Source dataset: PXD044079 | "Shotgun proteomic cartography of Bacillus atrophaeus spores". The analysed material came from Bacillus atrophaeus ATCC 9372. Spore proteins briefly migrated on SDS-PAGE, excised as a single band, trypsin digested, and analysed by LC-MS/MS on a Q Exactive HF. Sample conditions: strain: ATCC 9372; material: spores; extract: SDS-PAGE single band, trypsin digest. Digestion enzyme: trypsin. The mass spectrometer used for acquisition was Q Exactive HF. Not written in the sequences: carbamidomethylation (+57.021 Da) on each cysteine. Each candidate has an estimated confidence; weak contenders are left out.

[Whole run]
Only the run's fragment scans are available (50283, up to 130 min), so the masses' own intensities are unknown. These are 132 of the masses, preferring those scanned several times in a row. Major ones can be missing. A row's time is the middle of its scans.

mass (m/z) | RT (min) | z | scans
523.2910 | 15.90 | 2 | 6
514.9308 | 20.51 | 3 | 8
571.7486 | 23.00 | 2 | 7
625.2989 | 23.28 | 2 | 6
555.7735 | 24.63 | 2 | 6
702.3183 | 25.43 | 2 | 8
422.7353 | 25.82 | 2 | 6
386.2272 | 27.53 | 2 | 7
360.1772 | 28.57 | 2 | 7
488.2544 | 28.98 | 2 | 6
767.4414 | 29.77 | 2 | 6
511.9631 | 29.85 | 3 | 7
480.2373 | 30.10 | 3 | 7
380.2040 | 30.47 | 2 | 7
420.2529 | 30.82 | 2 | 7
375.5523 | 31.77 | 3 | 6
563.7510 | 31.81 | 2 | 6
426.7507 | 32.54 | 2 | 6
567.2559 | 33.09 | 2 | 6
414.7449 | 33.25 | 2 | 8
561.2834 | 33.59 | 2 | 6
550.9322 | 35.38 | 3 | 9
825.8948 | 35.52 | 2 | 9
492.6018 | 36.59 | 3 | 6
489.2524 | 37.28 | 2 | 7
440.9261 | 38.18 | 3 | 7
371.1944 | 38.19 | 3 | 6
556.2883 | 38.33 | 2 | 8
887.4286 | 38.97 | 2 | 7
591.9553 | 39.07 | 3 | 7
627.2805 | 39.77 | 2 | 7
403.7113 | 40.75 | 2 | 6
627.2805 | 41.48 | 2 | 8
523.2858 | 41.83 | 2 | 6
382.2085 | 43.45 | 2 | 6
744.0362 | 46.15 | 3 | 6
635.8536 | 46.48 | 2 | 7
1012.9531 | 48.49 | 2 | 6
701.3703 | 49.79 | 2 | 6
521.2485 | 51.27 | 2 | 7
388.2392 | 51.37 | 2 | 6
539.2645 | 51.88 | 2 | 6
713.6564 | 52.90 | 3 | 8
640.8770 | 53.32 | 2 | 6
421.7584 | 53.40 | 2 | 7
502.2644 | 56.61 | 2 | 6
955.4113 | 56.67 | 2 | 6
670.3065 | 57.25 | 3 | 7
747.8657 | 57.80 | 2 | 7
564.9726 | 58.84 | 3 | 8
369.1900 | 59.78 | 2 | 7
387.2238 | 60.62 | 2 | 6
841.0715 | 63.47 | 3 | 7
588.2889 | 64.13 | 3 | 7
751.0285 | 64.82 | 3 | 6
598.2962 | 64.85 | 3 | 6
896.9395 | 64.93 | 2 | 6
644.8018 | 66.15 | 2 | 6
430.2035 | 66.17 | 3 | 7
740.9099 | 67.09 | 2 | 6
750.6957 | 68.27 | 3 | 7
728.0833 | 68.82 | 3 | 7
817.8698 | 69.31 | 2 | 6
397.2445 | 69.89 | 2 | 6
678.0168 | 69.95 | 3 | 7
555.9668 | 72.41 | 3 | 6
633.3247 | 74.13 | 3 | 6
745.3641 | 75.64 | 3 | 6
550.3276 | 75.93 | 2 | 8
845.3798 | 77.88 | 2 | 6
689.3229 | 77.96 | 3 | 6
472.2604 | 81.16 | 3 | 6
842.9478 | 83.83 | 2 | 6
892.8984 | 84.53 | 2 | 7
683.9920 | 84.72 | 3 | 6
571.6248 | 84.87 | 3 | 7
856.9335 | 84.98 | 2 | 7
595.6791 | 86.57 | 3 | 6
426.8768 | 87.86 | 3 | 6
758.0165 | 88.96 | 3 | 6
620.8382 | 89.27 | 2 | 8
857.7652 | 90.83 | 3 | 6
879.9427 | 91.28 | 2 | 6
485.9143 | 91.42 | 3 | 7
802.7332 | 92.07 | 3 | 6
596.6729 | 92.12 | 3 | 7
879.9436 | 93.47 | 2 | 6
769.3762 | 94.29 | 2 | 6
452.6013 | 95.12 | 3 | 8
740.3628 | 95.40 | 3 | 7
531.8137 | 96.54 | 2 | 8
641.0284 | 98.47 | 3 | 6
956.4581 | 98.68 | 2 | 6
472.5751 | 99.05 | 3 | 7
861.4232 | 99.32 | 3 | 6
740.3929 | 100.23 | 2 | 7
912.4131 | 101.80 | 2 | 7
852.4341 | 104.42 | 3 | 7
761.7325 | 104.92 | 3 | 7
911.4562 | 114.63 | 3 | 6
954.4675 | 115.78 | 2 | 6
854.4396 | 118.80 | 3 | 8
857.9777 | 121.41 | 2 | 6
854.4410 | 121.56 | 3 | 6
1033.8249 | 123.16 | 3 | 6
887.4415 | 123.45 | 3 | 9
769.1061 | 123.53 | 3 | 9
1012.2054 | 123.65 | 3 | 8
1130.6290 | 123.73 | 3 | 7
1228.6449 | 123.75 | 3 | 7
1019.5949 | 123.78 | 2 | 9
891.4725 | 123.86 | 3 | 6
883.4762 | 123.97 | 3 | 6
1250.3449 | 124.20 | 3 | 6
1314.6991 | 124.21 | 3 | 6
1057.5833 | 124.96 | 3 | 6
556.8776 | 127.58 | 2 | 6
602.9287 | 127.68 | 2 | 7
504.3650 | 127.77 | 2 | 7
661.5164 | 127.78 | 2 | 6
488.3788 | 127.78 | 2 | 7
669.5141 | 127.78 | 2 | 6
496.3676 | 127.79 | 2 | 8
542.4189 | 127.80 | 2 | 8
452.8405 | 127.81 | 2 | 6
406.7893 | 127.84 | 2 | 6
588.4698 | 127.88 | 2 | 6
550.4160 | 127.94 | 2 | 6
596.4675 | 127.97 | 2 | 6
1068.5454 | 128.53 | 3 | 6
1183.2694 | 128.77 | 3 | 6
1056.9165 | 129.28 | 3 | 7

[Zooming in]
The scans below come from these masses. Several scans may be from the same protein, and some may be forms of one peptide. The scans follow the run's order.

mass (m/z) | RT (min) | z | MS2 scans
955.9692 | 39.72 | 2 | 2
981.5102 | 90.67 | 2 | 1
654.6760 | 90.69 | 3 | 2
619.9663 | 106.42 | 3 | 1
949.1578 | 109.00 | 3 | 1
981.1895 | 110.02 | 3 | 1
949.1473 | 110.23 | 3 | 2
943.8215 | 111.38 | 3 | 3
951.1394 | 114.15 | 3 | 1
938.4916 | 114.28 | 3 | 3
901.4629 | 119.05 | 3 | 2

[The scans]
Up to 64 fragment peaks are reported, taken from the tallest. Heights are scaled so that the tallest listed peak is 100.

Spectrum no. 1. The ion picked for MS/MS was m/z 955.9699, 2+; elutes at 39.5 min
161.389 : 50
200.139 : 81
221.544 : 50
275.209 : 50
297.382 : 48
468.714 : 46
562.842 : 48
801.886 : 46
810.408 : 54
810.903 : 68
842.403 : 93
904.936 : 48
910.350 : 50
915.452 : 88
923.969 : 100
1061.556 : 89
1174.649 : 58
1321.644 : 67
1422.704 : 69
Possible peptides:
1. NINM[Oxidation]TM[Oxidation]INNTNTELKK [very likely]
From: Oligopeptide ABC transporter (Binding lipoprotein) (BATR1942_03350, A0ABM5LUU7)
Peaks accounted for:
275.209 → y2
1061.556 → y9
1174.649 → y10
1422.704 → y12
842.403 → y14^2+
810.408 → y14-CH4SO^2+
200.139 → a2
923.969 → precursor-CH4SO^2+
810.903 → y14-CH4SO^2+ 13C

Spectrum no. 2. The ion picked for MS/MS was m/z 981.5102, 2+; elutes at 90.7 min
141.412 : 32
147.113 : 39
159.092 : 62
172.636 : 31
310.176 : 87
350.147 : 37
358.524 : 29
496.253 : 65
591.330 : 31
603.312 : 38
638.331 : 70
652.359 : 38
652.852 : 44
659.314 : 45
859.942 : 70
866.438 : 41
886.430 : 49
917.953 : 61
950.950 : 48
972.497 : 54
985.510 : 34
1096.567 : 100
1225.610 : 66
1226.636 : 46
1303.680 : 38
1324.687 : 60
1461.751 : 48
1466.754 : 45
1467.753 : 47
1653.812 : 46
Possible peptides:
1. KDGSLHVEPIAGVYWYK [near certain]
From: Oligopeptide ABC transporter (Binding lipoprotein) (BATR1942_03350, A0ABM5LUU7)
Peaks accounted for:
147.113 → y1
310.176 → y2
496.253 → y3
659.314 → y4
886.430 → y7
1096.567 → y9
1225.610 → y10
1324.687 → y11
1461.751 → y12
859.942 → y15^2+
638.331 → b6
866.438 → b8
1303.680 → b13
652.359 → b13^2+
1466.754 → b14
972.497 → precursor-H2O^2+
350.147 → internal YW
159.092 → imm(W)
1467.753 → b14 13C

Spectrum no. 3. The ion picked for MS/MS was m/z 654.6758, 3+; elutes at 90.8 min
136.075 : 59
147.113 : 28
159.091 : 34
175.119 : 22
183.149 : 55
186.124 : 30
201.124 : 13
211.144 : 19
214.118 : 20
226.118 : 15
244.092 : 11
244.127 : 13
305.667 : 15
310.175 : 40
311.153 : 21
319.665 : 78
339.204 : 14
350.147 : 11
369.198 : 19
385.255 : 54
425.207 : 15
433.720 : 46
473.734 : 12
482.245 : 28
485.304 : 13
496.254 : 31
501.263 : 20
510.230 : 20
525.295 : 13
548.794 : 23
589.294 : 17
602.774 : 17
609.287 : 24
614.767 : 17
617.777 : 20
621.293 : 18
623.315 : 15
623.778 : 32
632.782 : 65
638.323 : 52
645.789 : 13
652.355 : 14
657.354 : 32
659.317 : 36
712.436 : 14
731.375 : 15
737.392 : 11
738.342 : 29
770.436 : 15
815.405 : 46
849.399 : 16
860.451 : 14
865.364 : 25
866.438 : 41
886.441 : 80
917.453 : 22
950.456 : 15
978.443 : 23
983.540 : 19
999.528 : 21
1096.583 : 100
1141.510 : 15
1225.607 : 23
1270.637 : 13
The same neutral mass as scan 2, in a different charge state and at about the same time. The peaks in common include that scan's b13^2+, y1, y2, y3, y4, y7, y9 and y10.
Possible peptides:
1. KDGSLHVEPIAGVYWYK [near certain]
From: Oligopeptide ABC transporter (Binding lipoprotein) (BATR1942_03350, A0ABM5LUU7)
Peaks accounted for:
147.113 → y1
310.175 → y2
496.254 → y3
659.317 → y4
815.405 → y6
886.441 → y7
999.528 → y8
1096.583 → y9
548.794 → y9^2+
1225.607 → y10
731.375 → y12^2+
917.453 → y16^2+
244.127 → b2
501.263 → b5
638.323 → b6
319.665 → b6^2+
737.392 → b7
369.198 → b7^2+
866.438 → b8
433.720 → b8^2+
482.245 → b9^2+
652.355 → b13^2+
226.118 → b2-H2O
621.293 → b6-NH3
311.153 → b6-NH3^2+
849.399 → b8-NH3
425.207 → b8-NH3^2+
473.734 → b9-NH3^2+
183.149 → internal PI-CO
201.124 → internal SL
211.144 → internal PI
339.204 → internal PIAG
350.147 → internal YW
136.075 → imm(Y)
159.091 → imm(W)

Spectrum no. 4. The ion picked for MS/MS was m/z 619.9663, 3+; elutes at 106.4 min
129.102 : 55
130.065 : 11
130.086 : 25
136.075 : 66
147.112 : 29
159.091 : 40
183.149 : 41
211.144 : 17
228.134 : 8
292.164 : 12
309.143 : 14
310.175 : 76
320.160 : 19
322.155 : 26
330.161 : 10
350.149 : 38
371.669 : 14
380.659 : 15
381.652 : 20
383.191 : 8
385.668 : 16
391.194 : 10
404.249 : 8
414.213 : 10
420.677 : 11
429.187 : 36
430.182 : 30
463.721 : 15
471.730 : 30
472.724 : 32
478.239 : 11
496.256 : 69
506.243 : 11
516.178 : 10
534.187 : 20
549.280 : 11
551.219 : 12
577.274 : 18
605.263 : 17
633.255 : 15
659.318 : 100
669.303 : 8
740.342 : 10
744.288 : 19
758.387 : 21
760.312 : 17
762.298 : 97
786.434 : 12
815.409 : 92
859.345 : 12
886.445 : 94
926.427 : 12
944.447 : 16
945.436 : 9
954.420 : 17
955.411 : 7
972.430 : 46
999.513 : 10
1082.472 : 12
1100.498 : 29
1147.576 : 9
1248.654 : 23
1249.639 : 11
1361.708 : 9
Against scan 3, the neutral mass is about 104.13 Da lighter. Recurring here: scan 3's y1, y2, y3, y4, y6, y7 and y8. Shifted by that mass, divided by the ion's charge: that scan's b6 to 534.187 (b5 here), b7 to 633.255 (b6 here), b8 to 762.298 (b7 here), b8^2+ to 381.652 (b7^2+ here), b9^2+ to 430.182 (b8^2+ here).
Possible peptides:
1. DGSLHVEPIAGVYWYK + an aluminium ion in place of three protons (+23.958 Da) (site open) [very likely]
From: Oligopeptide ABC transporter (Binding lipoprotein) (BATR1942_03350, A0ABM5LUU7)
Peaks accounted for:
147.112 → y1
310.175 → y2
496.256 → y3
659.318 → y4
330.161 → y4^2+
758.387 → y5
815.409 → y6
886.445 → y7
999.513 → y8
534.187 → b5
633.255 → b6
762.298 → b7
381.652 → b7^2+
859.345 → b8
430.182 → b8^2+
972.430 → b9
1100.498 → b11
129.102 → y1-H2O
130.086 → y1-NH3
292.164 → y2-H2O
516.178 → b5-H2O
744.288 → b7-H2O
954.420 → b9-H2O
1082.472 → b11-H2O
605.263 → a6
183.149 → internal PI-CO
211.144 → internal PI
228.134 → internal AGV
320.160 → internal GVY
322.155 → internal YW-CO
350.149 → internal YW
391.194 → internal AGVY
136.075 → imm(Y)
159.091 → imm(W)

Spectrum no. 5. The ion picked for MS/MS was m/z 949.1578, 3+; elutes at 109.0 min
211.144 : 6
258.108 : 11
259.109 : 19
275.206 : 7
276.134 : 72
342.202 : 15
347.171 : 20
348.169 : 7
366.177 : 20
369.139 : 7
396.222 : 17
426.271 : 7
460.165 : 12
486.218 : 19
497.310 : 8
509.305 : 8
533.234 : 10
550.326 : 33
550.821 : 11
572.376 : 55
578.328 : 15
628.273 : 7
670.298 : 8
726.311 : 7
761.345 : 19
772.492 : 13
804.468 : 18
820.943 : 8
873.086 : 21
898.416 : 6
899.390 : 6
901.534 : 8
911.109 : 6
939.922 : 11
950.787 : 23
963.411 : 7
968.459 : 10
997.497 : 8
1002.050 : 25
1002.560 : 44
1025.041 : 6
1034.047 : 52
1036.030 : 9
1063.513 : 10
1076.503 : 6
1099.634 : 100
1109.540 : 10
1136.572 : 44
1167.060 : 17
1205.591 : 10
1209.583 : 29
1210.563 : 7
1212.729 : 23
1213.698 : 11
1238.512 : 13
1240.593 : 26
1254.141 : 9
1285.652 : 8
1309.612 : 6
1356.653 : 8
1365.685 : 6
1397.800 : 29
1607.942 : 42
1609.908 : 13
Possible peptides:
1. FQAGELDW[Oxidation]AGM[Oxidation]PLGQLPTESLPSLKK [very likely]
From: Oligopeptide ABC transporter (Binding lipoprotein) (BATR1942_03350, A0ABM5LUU7)
Peaks accounted for:
275.206 → y2
572.376 → y5
772.492 → y7
901.534 → y8
1099.634 → y10
550.326 → y10^2+
1212.729 → y11
1397.800 → y13
1607.942 → y15
804.468 → y15^2+
1285.652 → y24^2+
276.134 → b2
347.171 → b3
533.234 → b5
761.345 → b7
963.411 → b8
1238.512 → b11
1034.047 → y19-H2O^2+
259.109 → b2-NH3
211.144 → internal PL
258.108 → internal AGE
396.222 → internal PLGQ
426.271 → internal PSLK
509.305 → internal PLGQL

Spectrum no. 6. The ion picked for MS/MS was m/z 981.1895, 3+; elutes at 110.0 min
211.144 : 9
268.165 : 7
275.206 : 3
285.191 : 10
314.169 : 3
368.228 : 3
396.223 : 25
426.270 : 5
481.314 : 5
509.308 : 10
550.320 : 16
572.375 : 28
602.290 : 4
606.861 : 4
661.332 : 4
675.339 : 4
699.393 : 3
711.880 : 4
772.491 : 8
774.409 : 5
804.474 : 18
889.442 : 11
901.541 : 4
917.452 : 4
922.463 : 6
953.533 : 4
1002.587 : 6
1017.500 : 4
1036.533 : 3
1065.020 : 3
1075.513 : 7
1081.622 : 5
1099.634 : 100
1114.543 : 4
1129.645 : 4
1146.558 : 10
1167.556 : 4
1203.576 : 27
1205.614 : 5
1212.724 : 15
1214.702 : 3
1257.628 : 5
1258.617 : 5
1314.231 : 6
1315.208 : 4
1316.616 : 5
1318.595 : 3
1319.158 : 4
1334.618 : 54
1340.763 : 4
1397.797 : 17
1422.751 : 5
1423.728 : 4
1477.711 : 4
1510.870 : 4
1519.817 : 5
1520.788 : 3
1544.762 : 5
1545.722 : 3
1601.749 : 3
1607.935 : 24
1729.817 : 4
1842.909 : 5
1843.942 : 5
Against scan 5, the neutral mass is about 96.10 Da heavier. Shared peaks include scan 5's y7, y8, y10, y10^2+, y11, y13, y15 and y15^2+. Moved by the same mass: that scan's b11 to 1334.618 (b12 here).
Possible peptides:
1. KFQAGELDWAGMPLGQLPTESLPSLKK [near certain]
From: Oligopeptide ABC transporter (Binding lipoprotein) (BATR1942_03350, A0ABM5LUU7)
Peaks accounted for:
275.206 → y2
572.375 → y5
772.491 → y7
901.541 → y8
1002.587 → y9
1099.634 → y10
550.320 → y10^2+
1212.724 → y11
606.861 → y11^2+
1340.763 → y12
1397.797 → y13
699.393 → y13^2+
1510.870 → y14
1607.935 → y15
804.474 → y15^2+
1205.614 → y22^2+
661.332 → b6
774.409 → b7
889.442 → b8
1075.513 → b9
1146.558 → b10
1203.576 → b11
602.290 → b11^2+
1334.618 → b12
1544.762 → b14
1601.749 → b15
1729.817 → b16
1842.909 → b17
1081.622 → y10-H2O
1316.616 → b12-H2O
211.144 → internal PL
268.165 → internal PLG
396.223 → internal PLGQ
426.270 → internal PSLK
509.308 → internal PLGQL

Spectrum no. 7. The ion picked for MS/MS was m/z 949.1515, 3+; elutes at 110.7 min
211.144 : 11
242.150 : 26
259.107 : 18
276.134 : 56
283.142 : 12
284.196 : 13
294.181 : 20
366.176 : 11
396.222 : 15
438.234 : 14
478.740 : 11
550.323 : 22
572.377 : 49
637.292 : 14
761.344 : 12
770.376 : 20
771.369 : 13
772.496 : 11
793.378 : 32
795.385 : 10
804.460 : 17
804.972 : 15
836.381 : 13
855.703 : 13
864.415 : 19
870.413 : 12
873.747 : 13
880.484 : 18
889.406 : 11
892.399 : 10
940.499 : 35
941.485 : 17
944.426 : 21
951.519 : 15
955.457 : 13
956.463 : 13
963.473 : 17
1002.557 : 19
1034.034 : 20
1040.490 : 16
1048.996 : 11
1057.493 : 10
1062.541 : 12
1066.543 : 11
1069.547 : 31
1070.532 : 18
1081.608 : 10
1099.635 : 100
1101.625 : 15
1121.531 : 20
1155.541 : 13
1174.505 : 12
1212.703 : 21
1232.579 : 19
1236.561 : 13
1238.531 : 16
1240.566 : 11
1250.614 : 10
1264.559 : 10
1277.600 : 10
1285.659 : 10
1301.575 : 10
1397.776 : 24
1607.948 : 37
Possible peptides:
1. FQAGELDW[Oxidation]AGM[Oxidation]PLGQLPTESLPSLKK [long shot]
From: Oligopeptide ABC transporter (Binding lipoprotein) (BATR1942_03350, A0ABM5LUU7), if the peptide is right
Peaks accounted for:
572.377 → y5
772.496 → y7
1099.635 → y10
550.323 → y10^2+
1212.703 → y11
1397.776 → y13
1607.948 → y15
804.460 → y15^2+
1285.659 → y24^2+
276.134 → b2
761.344 → b7
1238.531 → b11
1081.608 → y10-H2O
1034.034 → y19-H2O^2+
259.107 → b2-NH3
396.222 → internal PLGQ

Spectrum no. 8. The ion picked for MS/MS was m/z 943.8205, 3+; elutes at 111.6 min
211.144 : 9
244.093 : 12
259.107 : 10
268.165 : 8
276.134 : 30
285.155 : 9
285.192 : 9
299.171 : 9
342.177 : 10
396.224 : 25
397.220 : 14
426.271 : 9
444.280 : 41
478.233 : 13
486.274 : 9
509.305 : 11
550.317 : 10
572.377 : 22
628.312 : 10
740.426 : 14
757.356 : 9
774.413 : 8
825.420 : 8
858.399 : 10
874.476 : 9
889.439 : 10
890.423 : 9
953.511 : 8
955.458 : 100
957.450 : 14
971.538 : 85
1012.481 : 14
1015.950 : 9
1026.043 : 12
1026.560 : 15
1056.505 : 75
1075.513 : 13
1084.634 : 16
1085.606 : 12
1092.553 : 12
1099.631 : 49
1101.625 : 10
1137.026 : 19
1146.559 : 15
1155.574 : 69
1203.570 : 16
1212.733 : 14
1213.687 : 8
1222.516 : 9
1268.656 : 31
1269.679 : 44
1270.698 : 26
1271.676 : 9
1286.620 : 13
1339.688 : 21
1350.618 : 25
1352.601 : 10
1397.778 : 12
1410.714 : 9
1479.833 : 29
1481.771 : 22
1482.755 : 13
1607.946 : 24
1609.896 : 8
Relative to scan 6, this peptide measures about 112.11 Da lighter. Shared peaks include scan 6's b7, b8, b9, b10 and b11.
Possible peptides:
1. KFQAGELDWAGM[Oxidation]PLGQLPTESLPSLK [very likely]
From: Oligopeptide ABC transporter (Binding lipoprotein) (BATR1942_03350, A0ABM5LUU7)
Peaks accounted for:
444.280 → y4
874.476 → y8
971.538 → y9
486.274 → y9^2+
1084.634 → y10
1479.833 → y14
740.426 → y14^2+
774.413 → b7
889.439 → b8
1075.513 → b9
1146.559 → b10
1203.570 → b11
1350.618 → b12
426.271 → y4-H2O
953.511 → y9-H2O
1268.656 → y24-H2O^2+
1286.620 → b12-CH4SO
268.165 → internal PLG
299.171 → internal LGQ
396.224 → internal PLGQ
509.305 → internal PLGQL

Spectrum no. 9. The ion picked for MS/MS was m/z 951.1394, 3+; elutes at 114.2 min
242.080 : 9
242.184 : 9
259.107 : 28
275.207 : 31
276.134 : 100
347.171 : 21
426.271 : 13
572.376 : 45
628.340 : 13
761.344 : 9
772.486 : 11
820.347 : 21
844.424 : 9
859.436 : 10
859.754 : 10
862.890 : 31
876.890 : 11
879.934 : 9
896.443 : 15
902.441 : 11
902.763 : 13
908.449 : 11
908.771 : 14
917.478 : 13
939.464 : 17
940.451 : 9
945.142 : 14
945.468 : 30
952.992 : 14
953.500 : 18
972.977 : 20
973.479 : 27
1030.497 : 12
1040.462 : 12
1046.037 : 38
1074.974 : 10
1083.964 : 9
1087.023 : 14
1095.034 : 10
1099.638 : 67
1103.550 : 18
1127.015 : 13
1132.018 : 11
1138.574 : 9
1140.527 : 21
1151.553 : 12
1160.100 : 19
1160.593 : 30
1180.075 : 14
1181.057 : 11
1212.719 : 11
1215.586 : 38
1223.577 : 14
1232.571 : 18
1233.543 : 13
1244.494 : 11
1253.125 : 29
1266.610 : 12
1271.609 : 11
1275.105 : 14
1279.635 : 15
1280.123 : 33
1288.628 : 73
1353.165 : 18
Possible peptides: no peptide assigned

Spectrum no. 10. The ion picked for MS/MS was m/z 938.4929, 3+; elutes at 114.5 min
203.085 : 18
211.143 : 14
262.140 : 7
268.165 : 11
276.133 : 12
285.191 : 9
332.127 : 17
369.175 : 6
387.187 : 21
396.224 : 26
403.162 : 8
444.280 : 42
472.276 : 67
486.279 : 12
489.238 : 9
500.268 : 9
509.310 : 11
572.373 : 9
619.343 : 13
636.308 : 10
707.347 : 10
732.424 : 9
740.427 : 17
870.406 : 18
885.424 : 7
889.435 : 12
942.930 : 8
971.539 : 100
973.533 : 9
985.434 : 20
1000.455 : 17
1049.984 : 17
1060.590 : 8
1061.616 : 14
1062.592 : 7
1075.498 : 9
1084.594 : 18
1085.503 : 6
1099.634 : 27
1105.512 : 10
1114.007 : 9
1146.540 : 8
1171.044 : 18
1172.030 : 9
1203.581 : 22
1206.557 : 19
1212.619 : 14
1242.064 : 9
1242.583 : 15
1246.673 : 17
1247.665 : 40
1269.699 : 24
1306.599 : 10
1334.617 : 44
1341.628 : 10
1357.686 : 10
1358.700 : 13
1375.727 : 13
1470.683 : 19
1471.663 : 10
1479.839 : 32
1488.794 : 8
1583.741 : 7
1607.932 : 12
Against scan 8, this peptide measures about 15.98 Da lighter. Recurring here: that scan's b8, b10, b11, y4, y9, y9^2+, y14 and y14^2+. Shifted by that mass: scan 8's b12 to 1334.617.
Possible peptides:
1. KFQAGELDWAGMPLGQLPTESLPSLK [very likely]
From: Oligopeptide ABC transporter (Binding lipoprotein) (BATR1942_03350, A0ABM5LUU7)
Peaks accounted for:
444.280 → y4
971.539 → y9
486.279 → y9^2+
1269.699 → y12
1479.839 → y14
740.427 → y14^2+
889.435 → b8
1146.540 → b10
1203.581 → b11
1334.617 → b12
707.347 → b13-H2O^2+
1583.741 → b15-H2O
268.165 → internal PLG
396.224 → internal PLGQ
509.310 → internal PLGQL
Apparently also in the isolation window: AMEAANQVDDWIEEKVDYAFGEQR, 3+, precursor 938.76. Ions: b2 203.085, b3 332.127, b4 403.162, y4 489.238, y5 636.308, y7 870.406, y8 985.434, y12 1470.683

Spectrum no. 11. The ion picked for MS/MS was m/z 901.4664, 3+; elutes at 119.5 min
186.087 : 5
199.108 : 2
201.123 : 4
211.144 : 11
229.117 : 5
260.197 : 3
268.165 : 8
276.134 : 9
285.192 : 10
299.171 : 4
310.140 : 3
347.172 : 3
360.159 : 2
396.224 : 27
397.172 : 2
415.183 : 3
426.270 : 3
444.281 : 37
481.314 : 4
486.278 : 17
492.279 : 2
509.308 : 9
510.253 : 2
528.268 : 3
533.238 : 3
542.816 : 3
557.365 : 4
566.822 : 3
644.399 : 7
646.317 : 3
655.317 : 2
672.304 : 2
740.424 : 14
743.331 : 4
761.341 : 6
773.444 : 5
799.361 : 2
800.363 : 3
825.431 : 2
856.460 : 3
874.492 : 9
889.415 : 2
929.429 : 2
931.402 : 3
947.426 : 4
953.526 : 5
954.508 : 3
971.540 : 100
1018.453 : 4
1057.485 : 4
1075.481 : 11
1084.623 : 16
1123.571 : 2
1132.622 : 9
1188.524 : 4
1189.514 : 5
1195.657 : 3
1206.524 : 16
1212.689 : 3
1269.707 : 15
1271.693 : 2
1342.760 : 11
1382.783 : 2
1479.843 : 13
Possible peptides:
1. FQAGELDWAGM[Oxidation]PLGQLPTESLPSLK picked at isotope +1 [very likely]
From: Oligopeptide ABC transporter (Binding lipoprotein) (BATR1942_03350, A0ABM5LUU7)
Peaks accounted for:
260.197 → y2
444.281 → y4
557.365 → y5
644.399 → y6
773.444 → y7
874.492 → y8
971.540 → y9
486.278 → y9^2+
1084.623 → y10
542.816 → y10^2+
1212.689 → y11
1269.707 → y12
1382.783 → y13
1479.843 → y14
740.424 → y14^2+
276.134 → b2
347.172 → b3
533.238 → b5
646.317 → b6
761.341 → b7
947.426 → b8
1018.453 → b9
1075.481 → b10
426.270 → y4-H2O
953.526 → y9-H2O
954.508 → y9-NH3
1195.657 → y11-NH3
743.331 → b7-H2O
929.429 → b8-H2O
1057.485 → b10-H2O
186.087 → internal GQ
199.108 → internal PT
201.123 → internal SL
211.144 → internal PL
229.117 → internal LD
268.165 → internal PLG
299.171 → internal LGQ
396.224 → internal PLGQ
415.183 → internal GELD
509.308 → internal PLGQL
528.268 → internal PTESL

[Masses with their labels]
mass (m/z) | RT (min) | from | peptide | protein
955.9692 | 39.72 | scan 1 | NINM[Oxidation]TM[Oxidation]INNTNTELKK | Oligopeptide ABC transporter (Binding lipoprotein) (A0ABM5LUU7)
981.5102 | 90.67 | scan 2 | KDGSLHVEPIAGVYWYK | Oligopeptide ABC transporter (Binding lipoprotein) (A0ABM5LUU7)
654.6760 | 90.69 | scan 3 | KDGSLHVEPIAGVYWYK | Oligopeptide ABC transporter (Binding lipoprotein) (A0ABM5LUU7)
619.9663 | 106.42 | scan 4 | DGSLHVEPIAGVYWYK with an aluminium ion in place of three protons (+23.958 Da); the site is not settled | Oligopeptide ABC transporter (Binding lipoprotein) (A0ABM5LUU7)
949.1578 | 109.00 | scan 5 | FQAGELDW[Oxidation]AGM[Oxidation]PLGQLPTESLPSLKK | Oligopeptide ABC transporter (Binding lipoprotein) (A0ABM5LUU7)
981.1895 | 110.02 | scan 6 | KFQAGELDWAGMPLGQLPTESLPSLKK | Oligopeptide ABC transporter (Binding lipoprotein) (A0ABM5LUU7)
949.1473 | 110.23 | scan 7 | FQAGELDW[Oxidation]AGM[Oxidation]PLGQLPTESLPSLKK (only a guess) | Oligopeptide ABC transporter (Binding lipoprotein) (A0ABM5LUU7), if the peptide is right
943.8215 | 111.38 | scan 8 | KFQAGELDWAGM[Oxidation]PLGQLPTESLPSLK | Oligopeptide ABC transporter (Binding lipoprotein) (A0ABM5LUU7)
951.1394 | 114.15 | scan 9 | no label | -
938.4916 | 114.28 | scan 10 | KFQAGELDWAGMPLGQLPTESLPSLK | Oligopeptide ABC transporter (Binding lipoprotein) (A0ABM5LUU7)
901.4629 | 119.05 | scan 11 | FQAGELDWAGM[Oxidation]PLGQLPTESLPSLK picked at isotope +1 | Oligopeptide ABC transporter (Binding lipoprotein) (A0ABM5LUU7)

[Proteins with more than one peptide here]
- Scans 1, 2, 3, 4, 5, 6, 8, 10 and 11: 7 peptides of Oligopeptide ABC transporter (Binding lipoprotein) (BATR1942_03350, A0ABM5LUU7). These scans cover residues 247-304 of its 545 residues. Scan 7 may belong here too.